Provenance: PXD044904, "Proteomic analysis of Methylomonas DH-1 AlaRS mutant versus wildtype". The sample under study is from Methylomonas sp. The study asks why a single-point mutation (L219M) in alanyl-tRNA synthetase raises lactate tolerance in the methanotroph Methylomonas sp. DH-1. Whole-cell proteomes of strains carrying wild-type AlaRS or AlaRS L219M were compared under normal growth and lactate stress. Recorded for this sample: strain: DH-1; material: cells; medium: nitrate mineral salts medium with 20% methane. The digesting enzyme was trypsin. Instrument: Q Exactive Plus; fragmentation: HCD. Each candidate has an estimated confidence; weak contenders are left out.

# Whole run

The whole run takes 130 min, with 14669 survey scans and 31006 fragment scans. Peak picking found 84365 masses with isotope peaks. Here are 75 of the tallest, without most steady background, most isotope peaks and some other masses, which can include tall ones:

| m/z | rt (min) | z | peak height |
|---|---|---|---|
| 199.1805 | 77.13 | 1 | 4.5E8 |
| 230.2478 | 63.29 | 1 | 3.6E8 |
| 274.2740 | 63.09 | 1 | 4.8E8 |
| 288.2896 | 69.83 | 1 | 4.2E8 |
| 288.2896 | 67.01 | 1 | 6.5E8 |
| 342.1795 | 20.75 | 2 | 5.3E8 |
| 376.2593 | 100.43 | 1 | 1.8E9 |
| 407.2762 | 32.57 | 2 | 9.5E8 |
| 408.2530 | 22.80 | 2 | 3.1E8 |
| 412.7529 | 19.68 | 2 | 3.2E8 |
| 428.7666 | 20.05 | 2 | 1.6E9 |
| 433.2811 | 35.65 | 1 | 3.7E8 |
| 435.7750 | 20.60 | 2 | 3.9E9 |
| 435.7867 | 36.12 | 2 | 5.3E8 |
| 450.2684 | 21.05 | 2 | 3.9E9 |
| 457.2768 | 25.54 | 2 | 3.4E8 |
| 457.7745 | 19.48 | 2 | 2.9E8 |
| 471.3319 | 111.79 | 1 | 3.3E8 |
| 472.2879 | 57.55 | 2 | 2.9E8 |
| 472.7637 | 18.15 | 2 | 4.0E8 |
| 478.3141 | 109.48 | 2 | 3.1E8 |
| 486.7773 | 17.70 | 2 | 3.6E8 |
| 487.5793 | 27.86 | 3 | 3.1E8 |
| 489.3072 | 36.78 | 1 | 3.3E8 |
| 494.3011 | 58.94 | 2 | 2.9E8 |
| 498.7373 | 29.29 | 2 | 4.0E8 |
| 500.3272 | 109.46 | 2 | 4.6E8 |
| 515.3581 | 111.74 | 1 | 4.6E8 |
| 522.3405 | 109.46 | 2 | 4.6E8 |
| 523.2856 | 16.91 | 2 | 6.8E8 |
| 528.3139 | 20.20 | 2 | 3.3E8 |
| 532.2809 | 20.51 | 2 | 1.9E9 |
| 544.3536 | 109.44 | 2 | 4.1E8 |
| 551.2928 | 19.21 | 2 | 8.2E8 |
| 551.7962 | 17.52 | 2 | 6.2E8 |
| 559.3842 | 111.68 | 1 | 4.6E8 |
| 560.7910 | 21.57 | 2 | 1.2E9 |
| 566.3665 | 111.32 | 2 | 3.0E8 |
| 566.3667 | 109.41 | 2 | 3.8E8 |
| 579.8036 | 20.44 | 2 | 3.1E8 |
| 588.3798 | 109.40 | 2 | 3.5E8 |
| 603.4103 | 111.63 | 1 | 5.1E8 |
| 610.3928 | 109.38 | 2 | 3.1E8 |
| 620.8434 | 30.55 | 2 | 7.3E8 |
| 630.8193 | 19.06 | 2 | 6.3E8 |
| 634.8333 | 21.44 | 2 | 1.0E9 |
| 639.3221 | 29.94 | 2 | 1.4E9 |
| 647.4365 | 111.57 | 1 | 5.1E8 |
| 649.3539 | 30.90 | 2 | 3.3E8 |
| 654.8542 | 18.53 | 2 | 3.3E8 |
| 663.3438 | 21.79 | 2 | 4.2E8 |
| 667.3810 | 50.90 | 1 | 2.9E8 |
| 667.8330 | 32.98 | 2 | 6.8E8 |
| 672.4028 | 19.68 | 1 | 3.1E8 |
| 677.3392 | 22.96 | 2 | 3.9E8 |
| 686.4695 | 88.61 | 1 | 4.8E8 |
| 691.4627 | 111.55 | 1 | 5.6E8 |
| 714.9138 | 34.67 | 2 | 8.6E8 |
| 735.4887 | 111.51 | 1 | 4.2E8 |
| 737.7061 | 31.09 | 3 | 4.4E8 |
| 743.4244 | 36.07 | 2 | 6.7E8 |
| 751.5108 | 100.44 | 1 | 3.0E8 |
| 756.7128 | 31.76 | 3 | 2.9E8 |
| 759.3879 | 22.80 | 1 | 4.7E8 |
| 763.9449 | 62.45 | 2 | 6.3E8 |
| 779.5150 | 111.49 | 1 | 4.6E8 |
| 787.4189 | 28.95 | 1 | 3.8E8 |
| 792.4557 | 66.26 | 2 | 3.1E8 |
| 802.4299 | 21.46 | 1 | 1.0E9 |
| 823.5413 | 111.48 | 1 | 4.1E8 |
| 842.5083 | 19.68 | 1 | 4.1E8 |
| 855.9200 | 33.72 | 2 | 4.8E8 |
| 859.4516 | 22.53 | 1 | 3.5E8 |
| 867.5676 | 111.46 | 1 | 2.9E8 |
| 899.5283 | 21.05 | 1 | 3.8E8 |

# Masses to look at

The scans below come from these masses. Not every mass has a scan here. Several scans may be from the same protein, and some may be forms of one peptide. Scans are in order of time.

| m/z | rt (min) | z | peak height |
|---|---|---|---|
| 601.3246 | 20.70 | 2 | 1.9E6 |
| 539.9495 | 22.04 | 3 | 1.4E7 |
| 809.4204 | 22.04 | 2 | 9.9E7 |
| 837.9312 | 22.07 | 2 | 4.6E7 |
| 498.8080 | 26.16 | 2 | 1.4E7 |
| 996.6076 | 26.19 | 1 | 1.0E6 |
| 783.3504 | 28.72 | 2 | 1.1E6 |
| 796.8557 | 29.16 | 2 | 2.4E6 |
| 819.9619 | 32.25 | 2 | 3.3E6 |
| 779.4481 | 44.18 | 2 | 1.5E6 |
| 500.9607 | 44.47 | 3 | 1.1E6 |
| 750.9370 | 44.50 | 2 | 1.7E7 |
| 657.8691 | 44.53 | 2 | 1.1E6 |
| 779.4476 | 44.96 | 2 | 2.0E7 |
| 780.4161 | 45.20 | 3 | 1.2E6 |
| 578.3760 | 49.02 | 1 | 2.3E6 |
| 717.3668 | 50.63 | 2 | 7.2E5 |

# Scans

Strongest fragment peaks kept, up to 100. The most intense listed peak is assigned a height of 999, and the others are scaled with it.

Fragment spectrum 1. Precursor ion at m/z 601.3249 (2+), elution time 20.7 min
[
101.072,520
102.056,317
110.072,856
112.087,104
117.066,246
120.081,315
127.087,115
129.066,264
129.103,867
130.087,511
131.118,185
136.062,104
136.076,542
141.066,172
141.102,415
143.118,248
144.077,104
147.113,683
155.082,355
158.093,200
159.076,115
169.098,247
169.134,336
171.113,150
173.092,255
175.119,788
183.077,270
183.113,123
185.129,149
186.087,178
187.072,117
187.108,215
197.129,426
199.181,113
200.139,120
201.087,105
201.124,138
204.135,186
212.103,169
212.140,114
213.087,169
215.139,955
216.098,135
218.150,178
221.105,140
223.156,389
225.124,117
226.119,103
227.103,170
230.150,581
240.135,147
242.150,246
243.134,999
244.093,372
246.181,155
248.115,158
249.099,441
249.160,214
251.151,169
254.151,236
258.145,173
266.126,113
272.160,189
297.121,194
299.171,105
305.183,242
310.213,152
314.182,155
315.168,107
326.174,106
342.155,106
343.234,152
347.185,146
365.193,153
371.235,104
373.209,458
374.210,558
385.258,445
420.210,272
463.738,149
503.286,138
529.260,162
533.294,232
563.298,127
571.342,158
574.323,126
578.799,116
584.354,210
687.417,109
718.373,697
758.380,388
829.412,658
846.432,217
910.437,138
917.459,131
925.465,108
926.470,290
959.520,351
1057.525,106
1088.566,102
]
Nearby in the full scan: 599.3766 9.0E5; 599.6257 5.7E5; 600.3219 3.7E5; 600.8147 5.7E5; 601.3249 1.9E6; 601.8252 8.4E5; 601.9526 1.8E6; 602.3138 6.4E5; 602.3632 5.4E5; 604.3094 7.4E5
Best hit: IELQGQLDSAK (99%)
From: Membrane fusion protein (MFP) family protein (A1356_22245, A0AA91I737, Methylomonas koyamae)
Identified fragments: 147.113 = y1+, 218.150 = y2+, 305.183 = y3+, 420.210 = y4+, 533.294 = y5+, 718.373 = y7+, 846.432 = y8+, 959.520 = y9+, 1088.566 = y10+, 243.134 = b2+, 129.103 = y1-H2O+, 130.087 = y1-NH3+, 200.139 = y2-H2O+, 201.124 = y2-NH3+, 258.145 = y5-H2O++, 829.412 = y8-NH3+, 225.124 = b2-H2O+, 215.139 = a2+, 299.171 = internal-LQG, 101.072 = immonium Q, 102.056 = immonium E

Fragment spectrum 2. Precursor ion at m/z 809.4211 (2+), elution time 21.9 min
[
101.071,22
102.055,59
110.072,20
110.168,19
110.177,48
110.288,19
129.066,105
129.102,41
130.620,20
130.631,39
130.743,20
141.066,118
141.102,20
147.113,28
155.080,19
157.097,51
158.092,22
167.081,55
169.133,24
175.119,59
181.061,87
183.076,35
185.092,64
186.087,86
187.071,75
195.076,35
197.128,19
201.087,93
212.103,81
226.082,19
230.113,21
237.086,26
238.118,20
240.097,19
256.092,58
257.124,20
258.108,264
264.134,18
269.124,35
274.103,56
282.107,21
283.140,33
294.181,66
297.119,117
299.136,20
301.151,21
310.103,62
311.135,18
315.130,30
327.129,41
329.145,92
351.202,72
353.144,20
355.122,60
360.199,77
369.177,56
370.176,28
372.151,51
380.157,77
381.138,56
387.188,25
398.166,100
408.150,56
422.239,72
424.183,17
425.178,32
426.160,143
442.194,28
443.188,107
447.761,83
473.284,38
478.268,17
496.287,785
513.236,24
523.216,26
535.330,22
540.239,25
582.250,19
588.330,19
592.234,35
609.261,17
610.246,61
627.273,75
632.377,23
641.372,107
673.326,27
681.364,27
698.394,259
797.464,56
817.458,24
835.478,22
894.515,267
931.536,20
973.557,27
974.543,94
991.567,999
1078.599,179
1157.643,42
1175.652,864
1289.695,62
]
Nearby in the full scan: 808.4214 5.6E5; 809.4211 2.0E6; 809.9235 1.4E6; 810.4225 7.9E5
Best hit: AGEANPSPPVGPALGQR (99%)
From: Large ribosomal subunit protein uL11 (rplK, A0A291INH0, Methylomonas koyamae)
Identified fragments: 175.119 = y1+, 360.199 = y3+, 473.284 = y4+, 641.372 = y6+, 698.394 = y7+, 797.464 = y8+, 894.515 = y9+, 447.761 = y9++, 991.567 = y10+, 496.287 = y10++, 1078.599 = y11+, 1175.652 = y12+, 588.330 = y12++, 1289.695 = y13+, 129.066 = b2+, 258.108 = b3+, 329.145 = b4+, 443.188 = b5+, 540.239 = b6+, 627.273 = b7+, 158.092 = y1-NH3+, 681.364 = y7-NH3+, 974.543 = y10-NH3+, 1157.643 = y12-H2O+, 240.097 = b3-H2O+, 311.135 = b4-H2O+, 425.178 = b5-H2O+, 426.160 = b5-NH3+, 523.216 = b6-NH3+, 609.261 = b7-H2O+, 610.246 = b7-NH3+, 101.071 = a2+, 230.113 = a3+, 301.151 = a4+, 129.102 = internal-VG-CO, 155.080 = internal-GP, 157.097 = internal-VG, 167.081 = internal-PS-H2O, 169.133 = internal-PV-CO, 183.076 = internal-EA-H2O, 185.092 = internal-PS, 186.087 = internal-AN, 187.071 = internal-GE, 197.128 = internal-PV, 201.087 = internal-EA, 212.103 = internal-NP, 283.140 = internal-ANP, 294.181 = internal-PPV, 297.119 = internal-EAN-H2O, 299.136 = internal-NPS, 315.130 = internal-EAN, 351.202 = internal-PPVG, 372.151 = internal-GEAN, 422.239 = internal-PVGPA, 478.268 = internal-PSPPV, 102.055 = immonium E

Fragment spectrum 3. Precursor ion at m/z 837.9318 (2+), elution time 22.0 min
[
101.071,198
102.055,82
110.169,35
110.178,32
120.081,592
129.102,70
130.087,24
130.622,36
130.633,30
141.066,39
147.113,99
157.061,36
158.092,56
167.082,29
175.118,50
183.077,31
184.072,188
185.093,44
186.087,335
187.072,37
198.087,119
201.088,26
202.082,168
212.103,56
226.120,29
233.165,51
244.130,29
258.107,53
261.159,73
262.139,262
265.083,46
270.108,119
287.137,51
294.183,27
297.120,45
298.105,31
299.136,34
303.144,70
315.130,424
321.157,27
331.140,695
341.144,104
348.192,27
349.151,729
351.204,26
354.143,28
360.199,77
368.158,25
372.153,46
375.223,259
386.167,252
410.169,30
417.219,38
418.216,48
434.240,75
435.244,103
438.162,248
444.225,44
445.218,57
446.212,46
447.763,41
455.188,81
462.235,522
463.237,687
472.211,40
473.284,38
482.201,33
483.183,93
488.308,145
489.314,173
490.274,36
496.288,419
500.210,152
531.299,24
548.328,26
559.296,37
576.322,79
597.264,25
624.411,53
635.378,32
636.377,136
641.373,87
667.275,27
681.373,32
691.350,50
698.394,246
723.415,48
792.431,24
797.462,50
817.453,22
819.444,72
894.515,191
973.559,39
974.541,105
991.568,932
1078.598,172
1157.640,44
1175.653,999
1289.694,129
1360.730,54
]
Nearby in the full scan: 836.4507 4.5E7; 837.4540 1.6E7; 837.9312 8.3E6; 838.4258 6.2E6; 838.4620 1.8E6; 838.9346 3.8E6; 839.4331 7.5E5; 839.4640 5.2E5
Best hit: (cam)-AGEANPSPPVGPALGQR (40%); or something else (60%)
From: Large ribosomal subunit protein uL11 (rplK, A0A291INH0, Methylomonas koyamae), if the peptide is right
Identified fragments: 175.118 = y1+, 360.199 = y3+, 473.284 = y4+, 641.373 = y6+, 698.394 = y7+, 797.462 = y8+, 894.515 = y9+, 447.763 = y9++, 991.568 = y10+, 496.288 = y10++, 1078.598 = y11+, 1175.653 = y12+, 1289.694 = y13+, 1360.730 = y14+, 186.087 = b2+, 315.130 = b3+, 386.167 = b4+, 500.210 = b5+, 597.264 = b6+, 681.373 = y7-NH3+, 974.541 = y10-NH3+, 1157.640 = y12-H2O+, 297.120 = b3-H2O+, 368.158 = b4-H2O+, 482.201 = b5-H2O+, 483.183 = b5-NH3+, 101.071 = a1+, 158.092 = a2+, 287.137 = a3+, 472.211 = a5+, 167.082 = internal-PS-H2O, 183.077 = internal-EA-H2O, 185.093 = internal-PS, 187.072 = internal-GE, 201.088 = internal-EA, 212.103 = internal-NP, 226.120 = internal-GPA, 258.107 = internal-GEA, 294.183 = internal-PPV, 299.136 = internal-NPS, 351.204 = internal-PPVG, 372.153 = internal-GEAN, 102.055 = immonium E

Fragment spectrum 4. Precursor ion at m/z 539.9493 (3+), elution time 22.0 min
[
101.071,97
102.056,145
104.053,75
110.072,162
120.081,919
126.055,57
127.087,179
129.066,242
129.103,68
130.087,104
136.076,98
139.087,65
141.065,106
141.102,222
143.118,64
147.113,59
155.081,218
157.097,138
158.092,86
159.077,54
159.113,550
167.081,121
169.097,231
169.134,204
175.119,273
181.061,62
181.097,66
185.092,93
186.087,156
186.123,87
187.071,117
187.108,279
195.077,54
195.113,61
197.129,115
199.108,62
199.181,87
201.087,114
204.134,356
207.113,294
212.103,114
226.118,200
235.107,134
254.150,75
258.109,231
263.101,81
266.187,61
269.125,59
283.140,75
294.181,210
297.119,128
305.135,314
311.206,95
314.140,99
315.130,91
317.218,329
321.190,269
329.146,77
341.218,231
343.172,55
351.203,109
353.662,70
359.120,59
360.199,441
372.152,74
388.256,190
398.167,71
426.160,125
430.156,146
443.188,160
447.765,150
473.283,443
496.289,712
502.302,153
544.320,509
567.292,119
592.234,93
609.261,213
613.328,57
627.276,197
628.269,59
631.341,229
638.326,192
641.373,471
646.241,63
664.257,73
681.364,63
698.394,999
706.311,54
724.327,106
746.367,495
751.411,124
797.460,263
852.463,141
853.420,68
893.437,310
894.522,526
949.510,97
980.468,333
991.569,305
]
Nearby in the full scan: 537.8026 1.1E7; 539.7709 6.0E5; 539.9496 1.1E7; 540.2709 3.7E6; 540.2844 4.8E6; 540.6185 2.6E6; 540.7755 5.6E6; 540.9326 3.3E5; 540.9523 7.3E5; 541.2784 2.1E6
The same neutral mass as scan 2, in a different charge state and at about the same time. Recurring here: that scan's y4+, y6+, y7+, y8+, y9+, y9++, y10+ and y10++.
Best hit: AGEANPSPPVGPALGQR (99%)
From: Large ribosomal subunit protein uL11 (rplK, A0A291INH0, Methylomonas koyamae)
Identified fragments: 175.119 = y1+, 360.199 = y3+, 473.283 = y4+, 544.320 = y5+, 641.373 = y6+, 321.190 = y6++, 698.394 = y7+, 797.460 = y8+, 894.522 = y9+, 447.765 = y9++, 991.569 = y10+, 496.289 = y10++, 129.066 = b2+, 258.109 = b3+, 329.146 = b4+, 443.188 = b5+, 627.276 = b7+, 724.327 = b8+, 158.092 = y1-NH3+, 343.172 = y3-NH3+, 681.364 = y7-NH3+, 426.160 = b5-NH3+, 609.261 = b7-H2O+, 706.311 = b8-H2O+, 101.071 = a2+, 226.118 = internal-GPA, 254.150 = internal-PVG, 283.140 = internal-ANP, 294.181 = internal-PPV, 297.119 = internal-EAN-H2O, 315.130 = internal-EAN, 351.203 = internal-PPVG, 372.152 = internal-GEAN, 102.056 = immonium E

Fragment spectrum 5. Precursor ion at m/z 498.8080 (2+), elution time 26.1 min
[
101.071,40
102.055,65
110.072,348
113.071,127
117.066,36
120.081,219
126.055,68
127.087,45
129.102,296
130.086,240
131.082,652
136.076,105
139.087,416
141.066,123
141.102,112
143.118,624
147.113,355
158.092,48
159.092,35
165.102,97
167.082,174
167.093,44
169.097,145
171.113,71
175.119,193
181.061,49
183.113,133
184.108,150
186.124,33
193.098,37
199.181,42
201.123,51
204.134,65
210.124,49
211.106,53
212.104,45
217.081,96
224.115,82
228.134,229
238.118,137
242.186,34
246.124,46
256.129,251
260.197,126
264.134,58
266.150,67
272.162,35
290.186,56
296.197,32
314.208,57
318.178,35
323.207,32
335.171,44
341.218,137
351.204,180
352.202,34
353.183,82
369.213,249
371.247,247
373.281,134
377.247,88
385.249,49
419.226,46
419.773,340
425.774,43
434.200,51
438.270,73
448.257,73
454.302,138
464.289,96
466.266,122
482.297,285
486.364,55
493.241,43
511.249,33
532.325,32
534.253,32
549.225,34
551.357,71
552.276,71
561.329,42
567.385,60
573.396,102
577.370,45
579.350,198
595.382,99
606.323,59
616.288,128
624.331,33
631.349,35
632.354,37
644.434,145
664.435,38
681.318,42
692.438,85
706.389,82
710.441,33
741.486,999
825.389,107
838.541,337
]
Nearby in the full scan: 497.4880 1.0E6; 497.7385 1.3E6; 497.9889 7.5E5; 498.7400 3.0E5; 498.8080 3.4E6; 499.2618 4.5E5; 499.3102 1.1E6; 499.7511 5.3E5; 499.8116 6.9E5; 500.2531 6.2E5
Best hit: (cam)-TPPASILLK (85%); or something else (15%)
From: Large ribosomal subunit protein uL11 (rplK, A0A291INH0, Methylomonas koyamae)
Identified fragments: 147.113 = y1+, 260.197 = y2+, 373.281 = y3+, 486.364 = y4+, 573.396 = y5+, 644.434 = y6+, 741.486 = y7+, 371.247 = y7++, 838.541 = y8+, 419.773 = y8++, 256.129 = b2+, 353.183 = b3+, 511.249 = b5+, 624.331 = b6+, 129.102 = y1-H2O+, 130.086 = y1-NH3+, 242.186 = y2-H2O+, 314.208 = y6-NH3++, 238.118 = b2-H2O+, 335.171 = b3-H2O+, 493.241 = b5-H2O+, 606.323 = b6-H2O+, 131.082 = a1+, 228.134 = a2+, 266.150 = internal-PPA, 272.162 = internal-ASI, 369.213 = internal-PASI, 466.266 = internal-PPASI, 482.297 = internal-PASIL, 579.350 = internal-PPASIL, 595.382 = internal-PASILL

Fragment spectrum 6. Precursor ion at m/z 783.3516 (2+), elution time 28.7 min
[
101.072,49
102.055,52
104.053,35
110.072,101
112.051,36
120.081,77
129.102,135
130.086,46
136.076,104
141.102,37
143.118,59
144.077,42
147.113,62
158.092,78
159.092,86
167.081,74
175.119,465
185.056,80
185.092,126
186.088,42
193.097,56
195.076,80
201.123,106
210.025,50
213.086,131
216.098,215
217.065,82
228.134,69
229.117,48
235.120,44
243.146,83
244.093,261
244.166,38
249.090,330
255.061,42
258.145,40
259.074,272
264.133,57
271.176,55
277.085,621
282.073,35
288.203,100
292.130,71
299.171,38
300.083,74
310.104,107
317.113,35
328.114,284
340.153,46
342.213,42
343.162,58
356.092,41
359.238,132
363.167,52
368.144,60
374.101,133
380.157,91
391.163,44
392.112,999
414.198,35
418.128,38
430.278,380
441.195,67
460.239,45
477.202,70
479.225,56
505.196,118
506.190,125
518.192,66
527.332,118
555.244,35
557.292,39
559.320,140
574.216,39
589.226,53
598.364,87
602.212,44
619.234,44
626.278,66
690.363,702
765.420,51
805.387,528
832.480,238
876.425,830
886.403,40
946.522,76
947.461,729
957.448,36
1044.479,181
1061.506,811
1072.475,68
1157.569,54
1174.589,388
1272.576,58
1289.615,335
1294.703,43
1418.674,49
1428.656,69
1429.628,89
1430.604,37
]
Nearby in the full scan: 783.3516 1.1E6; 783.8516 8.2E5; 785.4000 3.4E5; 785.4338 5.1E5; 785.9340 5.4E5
Best hit: M(ox)EDLNAADMEAAIR (99%)
From: Large ribosomal subunit protein uL11 (rplK, A0A291INH0, Methylomonas koyamae)
Identified fragments: 175.119 = y1+, 288.203 = y2+, 359.238 = y3+, 430.278 = y4+, 559.320 = y5+, 690.363 = y6+, 805.387 = y7+, 876.425 = y8+, 947.461 = y9+, 1061.506 = y10+, 1174.589 = y11+, 1289.615 = y12+, 277.085 = b2+, 392.112 = b3+, 505.196 = b4+, 619.234 = b5+, 158.092 = y1-NH3+, 271.176 = y2-NH3+, 342.213 = y3-NH3+, 1044.479 = y10-NH3+, 1157.569 = y11-NH3+, 213.086 = b2-CH4SO+, 259.074 = b2-H2O+, 328.114 = b3-CH4SO+, 374.101 = b3-H2O+, 441.195 = b4-CH4SO+, 555.244 = b5-CH4SO+, 602.212 = b5-NH3+, 626.278 = b6-CH4SO+, 249.090 = a2+, 477.202 = a4+, 186.088 = internal-NA, 201.123 = internal-DL-CO, 228.134 = internal-LN, 229.117 = internal-DL, 299.171 = internal-LNA, 343.162 = internal-DLN, 414.198 = internal-DLNA, 102.055 = immonium E, 104.053 = immonium M

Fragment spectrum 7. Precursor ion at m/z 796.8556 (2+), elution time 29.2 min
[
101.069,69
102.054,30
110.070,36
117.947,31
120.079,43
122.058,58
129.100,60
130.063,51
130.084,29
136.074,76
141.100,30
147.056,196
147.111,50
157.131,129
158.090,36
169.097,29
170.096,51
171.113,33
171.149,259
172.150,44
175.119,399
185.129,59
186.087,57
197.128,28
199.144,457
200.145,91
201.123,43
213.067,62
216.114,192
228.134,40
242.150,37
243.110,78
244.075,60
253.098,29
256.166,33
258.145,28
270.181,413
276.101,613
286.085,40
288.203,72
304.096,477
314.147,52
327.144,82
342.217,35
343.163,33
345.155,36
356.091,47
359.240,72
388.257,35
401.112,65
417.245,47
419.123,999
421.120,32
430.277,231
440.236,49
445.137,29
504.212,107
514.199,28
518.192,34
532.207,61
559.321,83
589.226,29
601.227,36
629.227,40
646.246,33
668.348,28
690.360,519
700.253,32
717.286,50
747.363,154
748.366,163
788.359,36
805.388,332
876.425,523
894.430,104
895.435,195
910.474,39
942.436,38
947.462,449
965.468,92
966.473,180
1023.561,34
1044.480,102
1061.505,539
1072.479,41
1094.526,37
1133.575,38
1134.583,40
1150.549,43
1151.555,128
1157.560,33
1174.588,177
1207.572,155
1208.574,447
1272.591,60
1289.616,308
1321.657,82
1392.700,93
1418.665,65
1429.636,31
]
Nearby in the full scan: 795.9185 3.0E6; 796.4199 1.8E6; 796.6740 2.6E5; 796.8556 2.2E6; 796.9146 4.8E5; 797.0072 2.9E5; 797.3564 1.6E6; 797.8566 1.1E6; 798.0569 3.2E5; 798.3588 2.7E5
Against scan 6, the neutral mass is about 27.01 Da heavier. Shared peaks include that scan's y5+, y6+, y7+, y8+, y9+, y10+, y11+ and y12+. Moved by the same mass: that scan's b2+ to 304.096, b3+ to 419.123, b4+ to 532.207, b5+ to 646.246.
Best hit: (carb)-MEDLNAADMEAAIR (55%); or something else (45%)
From: Large ribosomal subunit protein uL11 (rplK, A0A291INH0, Methylomonas koyamae), if the peptide is right
Identified fragments: 175.119 = y1+, 288.203 = y2+, 359.240 = y3+, 430.277 = y4+, 559.321 = y5+, 690.360 = y6+, 805.388 = y7+, 876.425 = y8+, 947.462 = y9+, 1061.505 = y10+, 1174.588 = y11+, 1289.616 = y12+, 1418.665 = y13+, 304.096 = b2+, 419.123 = b3+, 532.207 = b4+, 646.246 = b5+, 717.286 = b6+, 158.090 = y1-NH3+, 342.217 = y3-NH3+, 788.359 = y7-NH3+, 1044.480 = y10-NH3+, 1157.560 = y11-NH3+, 1272.591 = y12-NH3+, 286.085 = b2-H2O+, 401.112 = b3-H2O+, 514.199 = b4-H2O+, 629.227 = b5-NH3+, 147.056 = a1+, 276.101 = a2+, 504.212 = a4+, 185.129 = internal-AI, 186.087 = internal-NA, 228.134 = internal-LN, 256.166 = internal-AAI, 343.163 = internal-DLN, 102.054 = immonium E

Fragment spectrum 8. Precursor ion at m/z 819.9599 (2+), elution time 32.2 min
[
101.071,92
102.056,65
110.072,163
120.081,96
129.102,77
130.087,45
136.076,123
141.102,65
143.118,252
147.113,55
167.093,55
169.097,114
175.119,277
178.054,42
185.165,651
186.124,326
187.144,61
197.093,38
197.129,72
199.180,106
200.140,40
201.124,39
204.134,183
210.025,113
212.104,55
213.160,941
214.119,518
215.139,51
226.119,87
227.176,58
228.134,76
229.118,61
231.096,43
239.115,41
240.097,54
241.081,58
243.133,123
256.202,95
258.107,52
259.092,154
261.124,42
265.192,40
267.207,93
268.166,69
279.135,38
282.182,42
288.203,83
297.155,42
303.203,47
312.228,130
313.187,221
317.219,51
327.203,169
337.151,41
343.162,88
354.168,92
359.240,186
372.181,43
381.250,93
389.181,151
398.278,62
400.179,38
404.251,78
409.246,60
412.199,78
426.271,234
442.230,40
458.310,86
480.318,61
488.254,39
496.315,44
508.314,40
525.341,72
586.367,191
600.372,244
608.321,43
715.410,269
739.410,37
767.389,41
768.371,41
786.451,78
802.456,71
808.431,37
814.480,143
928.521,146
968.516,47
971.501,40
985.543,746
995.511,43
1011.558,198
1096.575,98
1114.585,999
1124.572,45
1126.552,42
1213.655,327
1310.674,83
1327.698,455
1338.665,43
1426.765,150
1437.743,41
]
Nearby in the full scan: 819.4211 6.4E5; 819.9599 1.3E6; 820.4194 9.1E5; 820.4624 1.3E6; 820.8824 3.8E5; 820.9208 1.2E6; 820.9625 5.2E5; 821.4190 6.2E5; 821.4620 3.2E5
Best hit: VLVNVEGNVEQVALR (99%)
From: TonB C-terminal domain-containing protein (A1356_06815, A0AA91I6F6, Methylomonas koyamae)
Identified fragments: 175.119 = y1+, 288.203 = y2+, 359.240 = y3+, 458.310 = y4+, 586.367 = y5+, 715.410 = y6+, 814.480 = y7+, 928.521 = y8+, 985.543 = y9+, 1114.585 = y10+, 1213.655 = y11+, 1327.698 = y12+, 1426.765 = y13+, 213.160 = b2+, 312.228 = b3+, 426.271 = b4+, 525.341 = b5+, 968.516 = y9-NH3+, 1096.575 = y10-H2O+, 1310.674 = y12-NH3+, 409.246 = b4-NH3+, 508.314 = b5-NH3+, 185.165 = a2+, 398.278 = a4+, 186.124 = internal-VN-CO, 200.140 = internal-QV-CO, 201.124 = internal-VE-CO, 214.119 = internal-VN, 228.134 = internal-QV, 229.118 = internal-VE, 240.097 = internal-EQ-H2O, 258.107 = internal-EQ, 313.187 = internal-VNV, 327.203 = internal-LVN, 343.162 = internal-NVE, 400.179 = internal-NVEG, 442.230 = internal-VNVE, 101.071 = immonium Q, 102.056 = immonium E

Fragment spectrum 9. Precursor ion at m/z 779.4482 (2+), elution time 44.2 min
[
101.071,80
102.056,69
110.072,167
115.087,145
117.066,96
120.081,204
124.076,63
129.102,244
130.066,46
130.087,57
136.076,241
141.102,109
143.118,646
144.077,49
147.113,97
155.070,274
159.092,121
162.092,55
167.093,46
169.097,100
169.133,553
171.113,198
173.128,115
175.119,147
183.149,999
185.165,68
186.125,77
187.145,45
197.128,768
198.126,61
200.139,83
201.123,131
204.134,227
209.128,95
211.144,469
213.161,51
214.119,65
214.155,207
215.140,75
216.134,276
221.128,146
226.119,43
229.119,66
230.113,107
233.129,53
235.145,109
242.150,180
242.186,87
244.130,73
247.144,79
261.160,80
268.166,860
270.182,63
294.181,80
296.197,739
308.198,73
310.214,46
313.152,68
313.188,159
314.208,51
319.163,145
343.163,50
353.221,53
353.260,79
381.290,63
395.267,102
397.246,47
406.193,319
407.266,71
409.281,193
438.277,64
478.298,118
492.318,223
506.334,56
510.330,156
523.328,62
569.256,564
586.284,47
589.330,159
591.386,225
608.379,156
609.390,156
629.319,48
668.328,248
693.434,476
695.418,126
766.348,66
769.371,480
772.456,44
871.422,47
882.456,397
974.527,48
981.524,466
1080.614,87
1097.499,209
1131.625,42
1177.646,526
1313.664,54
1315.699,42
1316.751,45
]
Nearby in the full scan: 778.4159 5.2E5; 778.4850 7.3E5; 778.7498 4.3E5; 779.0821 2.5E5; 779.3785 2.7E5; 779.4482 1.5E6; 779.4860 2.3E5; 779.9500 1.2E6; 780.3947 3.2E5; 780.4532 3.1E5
Best hit: GLPLPVVITVYSD(cam)K (75%); or something else (25%)
From: Large ribosomal subunit protein uL11 (rplK, A0A291INH0, Methylomonas koyamae), if the peptide is right
Identified fragments: 147.113 = y1+, 319.163 = y2+, 406.193 = y3+, 569.256 = y4+, 668.328 = y5+, 769.371 = y6+, 882.456 = y7+, 981.524 = y8+, 1177.646 = y10+, 589.330 = y10++, 171.113 = b2+, 268.166 = b3+, 478.298 = b5+, 129.102 = y1-H2O+, 130.087 = y1-NH3+, 143.118 = a2+, 296.197 = internal-PVV, 308.198 = internal-PLP, 310.214 = internal-LPV, 314.208 = internal-VIT, 407.266 = internal-PLPV, 409.281 = internal-LPVV, 506.334 = internal-PLPVV, 510.330 = internal-PVVIT, 136.076 = immonium Y

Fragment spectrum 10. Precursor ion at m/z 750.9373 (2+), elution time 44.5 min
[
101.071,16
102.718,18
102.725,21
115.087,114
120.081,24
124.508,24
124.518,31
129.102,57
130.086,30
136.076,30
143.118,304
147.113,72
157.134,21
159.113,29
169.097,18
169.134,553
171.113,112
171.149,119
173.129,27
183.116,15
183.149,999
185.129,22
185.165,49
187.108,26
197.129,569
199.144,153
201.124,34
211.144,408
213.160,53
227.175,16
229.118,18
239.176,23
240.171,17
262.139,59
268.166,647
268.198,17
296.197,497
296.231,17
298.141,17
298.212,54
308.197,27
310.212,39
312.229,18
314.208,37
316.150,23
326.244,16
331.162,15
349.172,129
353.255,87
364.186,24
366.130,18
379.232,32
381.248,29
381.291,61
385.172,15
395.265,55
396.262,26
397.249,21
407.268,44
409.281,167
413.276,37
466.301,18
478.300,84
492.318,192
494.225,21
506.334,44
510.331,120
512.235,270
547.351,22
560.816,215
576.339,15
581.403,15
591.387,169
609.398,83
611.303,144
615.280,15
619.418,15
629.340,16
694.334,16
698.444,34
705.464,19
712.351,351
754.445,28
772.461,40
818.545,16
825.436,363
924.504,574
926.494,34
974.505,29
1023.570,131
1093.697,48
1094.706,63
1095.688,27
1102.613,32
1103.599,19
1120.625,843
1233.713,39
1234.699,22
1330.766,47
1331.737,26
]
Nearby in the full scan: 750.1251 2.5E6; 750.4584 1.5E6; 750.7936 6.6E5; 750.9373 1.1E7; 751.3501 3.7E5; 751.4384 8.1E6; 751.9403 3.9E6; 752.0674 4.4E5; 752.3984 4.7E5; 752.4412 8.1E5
Best hit: GLPLPVVITVYSDK (99%)
From: Large ribosomal subunit protein uL11 (rplK, A0A291INH0, Methylomonas koyamae)
Identified fragments: 147.113 = y1+, 262.139 = y2+, 349.172 = y3+, 512.235 = y4+, 611.303 = y5+, 712.351 = y6+, 825.436 = y7+, 924.504 = y8+, 1023.570 = y9+, 1120.625 = y10+, 560.816 = y10++, 1233.713 = y11+, 1330.766 = y12+, 171.113 = b2+, 268.166 = b3+, 381.248 = b4+, 478.300 = b5+, 129.102 = y1-H2O+, 130.086 = y1-NH3+, 331.162 = y3-H2O+, 494.225 = y4-H2O+, 694.334 = y6-H2O+, 1102.613 = y10-H2O+, 1103.599 = y10-NH3+, 143.118 = a2+, 240.171 = a3+, 353.255 = a4+, 169.134 = internal-PV-CO, 171.149 = internal-VV-CO, 173.129 = internal-TV-CO, 183.149 = internal-LP-CO, 185.165 = internal-VI-CO, 197.129 = internal-PV, 199.144 = internal-VV, 201.124 = internal-TV, 211.144 = internal-LP, 213.160 = internal-VI, 296.197 = internal-PVV, 308.197 = internal-PLP, 310.212 = internal-LPV, 312.229 = internal-VVI, 314.208 = internal-VIT, 364.186 = internal-TVY, 366.130 = internal-YSD, 407.268 = internal-PLPV, 409.281 = internal-LPVV, 413.276 = internal-VVIT, 506.334 = internal-PLPVV, 510.331 = internal-PVVIT, 609.398 = internal-PVVITV, 619.418 = internal-PLPVVI, 136.076 = immonium Y

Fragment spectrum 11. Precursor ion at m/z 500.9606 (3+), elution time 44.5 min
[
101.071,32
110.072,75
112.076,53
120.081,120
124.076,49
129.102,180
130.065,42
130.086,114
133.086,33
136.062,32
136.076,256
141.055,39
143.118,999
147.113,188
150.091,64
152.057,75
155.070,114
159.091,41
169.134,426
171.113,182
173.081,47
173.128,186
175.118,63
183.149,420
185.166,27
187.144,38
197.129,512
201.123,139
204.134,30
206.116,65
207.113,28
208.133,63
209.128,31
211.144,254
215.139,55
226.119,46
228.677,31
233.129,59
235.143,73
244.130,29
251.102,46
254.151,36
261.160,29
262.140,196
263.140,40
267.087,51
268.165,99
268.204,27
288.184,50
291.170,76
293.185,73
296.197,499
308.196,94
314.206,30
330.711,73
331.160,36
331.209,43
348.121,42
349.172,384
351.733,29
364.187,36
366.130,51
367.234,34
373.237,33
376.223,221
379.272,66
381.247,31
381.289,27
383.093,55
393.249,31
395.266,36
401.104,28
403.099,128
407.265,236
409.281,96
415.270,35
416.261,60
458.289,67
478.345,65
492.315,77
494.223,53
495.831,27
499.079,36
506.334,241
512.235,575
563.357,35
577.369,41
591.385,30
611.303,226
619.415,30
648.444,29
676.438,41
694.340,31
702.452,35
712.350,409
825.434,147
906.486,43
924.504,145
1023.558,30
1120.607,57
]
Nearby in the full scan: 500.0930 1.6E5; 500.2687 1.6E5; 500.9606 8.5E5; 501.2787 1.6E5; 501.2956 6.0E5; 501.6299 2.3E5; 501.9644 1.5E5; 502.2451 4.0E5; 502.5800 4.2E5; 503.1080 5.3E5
Same neutral mass as scan 10, in a different charge state and at about the same time. Shared peaks include scan 10's y2+, y3+, y4+, y5+, y6+, y7+, y8+ and y9+.
Best hit: GLPLPVVITVYSDK (99%)
From: Large ribosomal subunit protein uL11 (rplK, A0A291INH0, Methylomonas koyamae)
Identified fragments: 147.113 = y1+, 262.140 = y2+, 349.172 = y3+, 512.235 = y4+, 611.303 = y5+, 712.350 = y6+, 825.434 = y7+, 924.504 = y8+, 1023.558 = y9+, 171.113 = b2+, 268.165 = b3+, 381.247 = b4+, 577.369 = b6+, 676.438 = b7+, 129.102 = y1-H2O+, 130.086 = y1-NH3+, 244.130 = y2-H2O+, 331.160 = y3-H2O+, 494.223 = y4-H2O+, 694.340 = y6-H2O+, 906.486 = y8-H2O+, 143.118 = a2+, 648.444 = a7+, 296.197 = internal-PVV, 308.196 = internal-PLP, 314.206 = internal-VIT, 348.121 = internal-YSD-H2O, 364.187 = internal-TVY, 366.130 = internal-YSD, 407.265 = internal-PLPV, 409.281 = internal-LPVV, 506.334 = internal-PLPVV, 619.415 = internal-PLPVVI, 136.076 = immonium Y

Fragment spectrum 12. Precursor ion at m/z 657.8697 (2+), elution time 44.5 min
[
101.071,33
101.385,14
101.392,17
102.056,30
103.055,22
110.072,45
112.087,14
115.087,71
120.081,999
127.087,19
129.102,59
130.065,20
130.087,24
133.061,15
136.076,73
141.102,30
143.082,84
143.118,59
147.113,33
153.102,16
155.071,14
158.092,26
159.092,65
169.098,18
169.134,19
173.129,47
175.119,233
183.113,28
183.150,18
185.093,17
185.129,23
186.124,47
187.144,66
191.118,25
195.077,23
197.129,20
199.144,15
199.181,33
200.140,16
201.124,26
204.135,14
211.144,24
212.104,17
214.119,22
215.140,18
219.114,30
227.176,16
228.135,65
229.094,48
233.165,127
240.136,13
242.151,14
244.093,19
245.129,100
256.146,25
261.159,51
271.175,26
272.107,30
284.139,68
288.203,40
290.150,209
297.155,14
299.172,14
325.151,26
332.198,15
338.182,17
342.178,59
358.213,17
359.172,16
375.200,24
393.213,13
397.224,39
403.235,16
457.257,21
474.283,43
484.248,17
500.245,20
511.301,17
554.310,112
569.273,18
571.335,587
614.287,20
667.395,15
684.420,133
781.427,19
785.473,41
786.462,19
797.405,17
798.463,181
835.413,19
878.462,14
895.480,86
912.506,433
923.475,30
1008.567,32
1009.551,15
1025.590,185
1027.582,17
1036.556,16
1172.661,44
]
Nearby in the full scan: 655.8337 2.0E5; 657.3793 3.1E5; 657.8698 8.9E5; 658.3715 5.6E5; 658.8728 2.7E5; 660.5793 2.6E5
Best hit: AAFLNNLPWLR (99%)
From: Capsule biosynthesis protein (A1507_16355, A0A177N760, Methylomonas koyamae)
Identified fragments: 175.119 = y1+, 288.203 = y2+, 474.283 = y3+, 571.335 = y4+, 684.420 = y5+, 798.463 = y6+, 912.506 = y7+, 1025.590 = y8+, 1172.661 = y9+, 143.082 = b2+, 290.150 = b3+, 403.235 = b4+, 158.092 = y1-NH3+, 271.175 = y2-NH3+, 457.257 = y3-NH3+, 554.310 = y4-NH3+, 667.395 = y5-NH3+, 895.480 = y7-NH3+, 1008.567 = y8-NH3+, 115.087 = a2+, 183.150 = internal-LP-CO, 191.118 = internal-AF-CO, 200.140 = internal-LN-CO, 211.144 = internal-LP, 219.114 = internal-AF, 228.135 = internal-LN, 229.094 = internal-NN, 233.165 = internal-FL-CO, 256.146 = internal-PW-CO, 261.159 = internal-FL, 284.139 = internal-PW, 332.198 = internal-AFL, 342.178 = internal-LNN, 397.224 = internal-LPW, 112.087 = immonium R-NH3, 120.081 = immonium F, 159.092 = immonium W

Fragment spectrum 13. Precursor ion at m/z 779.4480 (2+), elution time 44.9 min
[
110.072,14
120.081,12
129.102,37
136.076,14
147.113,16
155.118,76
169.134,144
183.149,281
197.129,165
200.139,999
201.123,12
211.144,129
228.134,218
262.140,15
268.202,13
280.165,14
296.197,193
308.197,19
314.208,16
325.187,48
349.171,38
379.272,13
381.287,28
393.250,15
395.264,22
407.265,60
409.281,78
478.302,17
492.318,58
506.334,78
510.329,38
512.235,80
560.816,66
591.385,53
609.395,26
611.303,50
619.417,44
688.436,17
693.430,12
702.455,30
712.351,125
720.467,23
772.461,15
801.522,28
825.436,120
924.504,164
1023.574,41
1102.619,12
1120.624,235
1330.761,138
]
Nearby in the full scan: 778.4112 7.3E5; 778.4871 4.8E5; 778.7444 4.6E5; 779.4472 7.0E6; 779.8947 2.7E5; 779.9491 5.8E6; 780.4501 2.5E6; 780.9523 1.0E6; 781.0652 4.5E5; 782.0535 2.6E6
Compared with scan 10, this peptide measures about 57.02 Da heavier. Recurring here: that scan's y5+, y6+, y7+, y8+, y9+, y10+, y10++ and y12+. Shifted by that mass: that scan's b2+ to 228.134, b3+ to 325.187.
Best hit: (cam)-GLPLPVVITVYSDK (70%); or something else (30%)
From: Large ribosomal subunit protein uL11 (rplK, A0A291INH0, Methylomonas koyamae), if the peptide is right
Identified fragments: 147.113 = y1+, 262.140 = y2+, 349.171 = y3+, 512.235 = y4+, 611.303 = y5+, 712.351 = y6+, 825.436 = y7+, 924.504 = y8+, 1023.574 = y9+, 1120.624 = y10+, 560.816 = y10++, 1330.761 = y12+, 228.134 = b2+, 325.187 = b3+, 129.102 = y1-H2O+, 1102.619 = y10-H2O+, 200.139 = a2+, 169.134 = internal-PV-CO, 183.149 = internal-LP-CO, 197.129 = internal-PV, 201.123 = internal-TV, 211.144 = internal-LP, 296.197 = internal-PVV, 308.197 = internal-PLP, 314.208 = internal-VIT, 407.265 = internal-PLPV, 409.281 = internal-LPVV, 506.334 = internal-PLPVV, 510.329 = internal-PVVIT, 609.395 = internal-PVVITV, 619.417 = internal-PLPVVI, 136.076 = immonium Y

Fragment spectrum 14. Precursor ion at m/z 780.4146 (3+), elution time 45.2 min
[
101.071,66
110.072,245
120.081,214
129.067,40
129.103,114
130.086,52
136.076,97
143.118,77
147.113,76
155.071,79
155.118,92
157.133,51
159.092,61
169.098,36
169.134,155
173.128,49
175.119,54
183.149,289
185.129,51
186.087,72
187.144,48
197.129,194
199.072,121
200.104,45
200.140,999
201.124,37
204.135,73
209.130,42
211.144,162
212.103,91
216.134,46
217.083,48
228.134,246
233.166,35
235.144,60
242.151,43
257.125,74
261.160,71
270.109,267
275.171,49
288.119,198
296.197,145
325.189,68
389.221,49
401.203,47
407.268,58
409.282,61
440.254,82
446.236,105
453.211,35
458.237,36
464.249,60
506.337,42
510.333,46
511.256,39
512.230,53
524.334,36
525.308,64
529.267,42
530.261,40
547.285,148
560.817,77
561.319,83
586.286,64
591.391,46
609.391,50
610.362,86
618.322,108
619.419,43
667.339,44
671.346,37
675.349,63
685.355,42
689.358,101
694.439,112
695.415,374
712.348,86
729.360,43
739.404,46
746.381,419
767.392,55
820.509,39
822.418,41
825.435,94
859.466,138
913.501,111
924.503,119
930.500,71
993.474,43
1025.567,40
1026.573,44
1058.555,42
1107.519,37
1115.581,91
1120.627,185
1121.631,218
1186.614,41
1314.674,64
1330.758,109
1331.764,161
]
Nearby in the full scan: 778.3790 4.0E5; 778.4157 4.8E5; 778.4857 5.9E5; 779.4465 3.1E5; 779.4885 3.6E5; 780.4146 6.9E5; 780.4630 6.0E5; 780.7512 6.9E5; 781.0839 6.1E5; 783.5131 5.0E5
Best hit: DTAIGAGVGGLIGAAGGAAIGAATGNAGK (99%)
From: Glycine-zipper-containing OmpA-like membrane domain-containing protein (A1507_07310, A0A177NNA0, Methylomonas koyamae)
Identified fragments: 147.113 = y1+, 204.135 = y2+, 275.171 = y3+, 389.221 = y4+, 446.236 = y5+, 547.285 = y6+, 618.322 = y7+, 689.358 = y8+, 746.381 = y9+, 859.466 = y10+, 930.500 = y11+, 1058.555 = y13+, 1115.581 = y14+, 1186.614 = y15+, 1314.674 = y17+, 1026.573 = y26++, 217.083 = b2+, 288.119 = b3+, 401.203 = b4+, 529.267 = b6+, 586.286 = b7+, 685.355 = b8+, 1025.567 = b12+, 129.103 = y1-H2O+, 130.086 = y1-NH3+, 530.261 = y6-NH3+, 671.346 = y8-H2O+, 729.360 = y9-NH3+, 199.072 = b2-H2O+, 270.109 = b3-H2O+, 511.256 = b6-H2O+, 667.339 = b8-H2O+, 186.087 = internal-GAG, 200.104 = internal-GAA, 228.134 = internal-AGV, 242.151 = internal-AIG, 257.125 = internal-GAAG

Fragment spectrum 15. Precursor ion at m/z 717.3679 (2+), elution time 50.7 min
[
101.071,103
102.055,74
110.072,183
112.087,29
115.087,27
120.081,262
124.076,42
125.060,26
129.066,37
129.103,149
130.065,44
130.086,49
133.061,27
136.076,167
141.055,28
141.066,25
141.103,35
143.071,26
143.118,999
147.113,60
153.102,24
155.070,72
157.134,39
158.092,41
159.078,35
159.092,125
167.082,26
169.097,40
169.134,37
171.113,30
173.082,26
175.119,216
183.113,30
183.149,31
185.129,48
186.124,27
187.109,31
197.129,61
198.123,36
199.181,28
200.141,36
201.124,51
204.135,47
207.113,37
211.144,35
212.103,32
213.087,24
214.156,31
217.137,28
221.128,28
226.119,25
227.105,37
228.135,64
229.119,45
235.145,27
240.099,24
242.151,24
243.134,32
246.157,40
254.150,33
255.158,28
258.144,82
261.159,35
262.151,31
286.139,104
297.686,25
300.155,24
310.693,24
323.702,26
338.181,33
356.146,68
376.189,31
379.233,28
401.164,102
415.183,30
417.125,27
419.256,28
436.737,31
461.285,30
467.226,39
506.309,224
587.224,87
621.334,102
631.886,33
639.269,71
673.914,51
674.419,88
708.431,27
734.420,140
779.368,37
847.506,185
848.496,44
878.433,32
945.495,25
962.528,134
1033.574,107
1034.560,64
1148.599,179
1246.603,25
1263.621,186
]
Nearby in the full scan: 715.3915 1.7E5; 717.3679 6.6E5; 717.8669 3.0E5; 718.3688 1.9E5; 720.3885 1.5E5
Best hit: (cam)-IDDADIIDFLAR (85%); or something else (15%)
From: Capsule biosynthesis protein (A1507_16355, A0A177N760, Methylomonas koyamae)
Identified fragments: 175.119 = y1+, 246.157 = y2+, 506.309 = y4+, 621.334 = y5+, 734.420 = y6+, 847.506 = y7+, 962.528 = y8+, 1033.574 = y9+, 1148.599 = y10+, 1263.621 = y11+, 171.113 = b1+, 286.139 = b2+, 401.164 = b3+, 587.224 = b5+, 158.092 = y1-NH3+, 945.495 = y8-NH3+, 1246.603 = y11-NH3+, 143.118 = a1+, 258.144 = a2+, 157.134 = internal-LA-CO, 185.129 = internal-LA, 201.124 = internal-DI-CO, 229.119 = internal-DI, 261.159 = internal-FL, 300.155 = internal-ADI, 376.189 = internal-IDF, 415.183 = internal-DADI, 417.125 = internal-DDAD, 112.087 = immonium R-NH3, 120.081 = immonium F

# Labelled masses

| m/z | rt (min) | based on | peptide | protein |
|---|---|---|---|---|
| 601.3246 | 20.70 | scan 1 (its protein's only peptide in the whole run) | IELQGQLDSAK | Membrane fusion protein (MFP) family protein (A0AA91I737) (rests on one peptide) |
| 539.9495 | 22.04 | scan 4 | AGEANPSPPVGPALGQR | rplK |
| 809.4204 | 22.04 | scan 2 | AGEANPSPPVGPALGQR | rplK |
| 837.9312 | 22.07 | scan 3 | (cam)-AGEANPSPPVGPALGQR (only a guess) | rplK, if the peptide is right |
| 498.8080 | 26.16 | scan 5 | (cam)-TPPASILLK | rplK |
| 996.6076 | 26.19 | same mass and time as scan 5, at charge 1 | (cam)-TPPASILLK | rplK |
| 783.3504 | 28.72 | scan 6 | M(ox)EDLNAADMEAAIR | rplK |
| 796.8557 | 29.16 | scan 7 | (carb)-MEDLNAADMEAAIR (uncertain) | rplK, if the peptide is right |
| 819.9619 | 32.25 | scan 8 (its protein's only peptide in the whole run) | VLVNVEGNVEQVALR | TonB C-terminal domain-containing protein (A0AA91I6F6) (rests on one peptide) |
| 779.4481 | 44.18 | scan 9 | GLPLPVVITVYSD(cam)K (uncertain) | rplK, if the peptide is right |
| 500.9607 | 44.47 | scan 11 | GLPLPVVITVYSDK | rplK |
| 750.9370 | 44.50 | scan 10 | GLPLPVVITVYSDK | rplK |
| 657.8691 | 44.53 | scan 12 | AAFLNNLPWLR | Capsule biosynthesis protein (A0A177N760) |
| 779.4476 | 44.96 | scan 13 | (cam)-GLPLPVVITVYSDK (uncertain) | rplK, if the peptide is right |
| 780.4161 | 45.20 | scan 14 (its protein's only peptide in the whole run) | DTAIGAGVGGLIGAAGGAAIGAATGNAGK | Glycine-zipper-containing OmpA-like membrane domain-containing protein (A0A177NNA0) (rests on one peptide) |
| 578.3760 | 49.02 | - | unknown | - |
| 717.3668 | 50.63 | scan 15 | (cam)-IDDADIIDFLAR | Capsule biosynthesis protein (A0A177N760) |

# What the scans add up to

- Scans 2, 4, 5, 6, 10 and 11: 4 peptides of Large ribosomal subunit protein uL11 (rplK, A0A291INH0, Methylomonas koyamae). These scans cover residues 15-31, 52-65, 73-81 and 114-127 of its 143 residues. Scans 3, 7, 9 and 13 may belong here too.
- Scans 12 and 15: 2 peptides of Capsule biosynthesis protein (A1507_16355, A0A177N760, Methylomonas koyamae). These scans cover residues 237-247 and 410-421 of its 466 residues.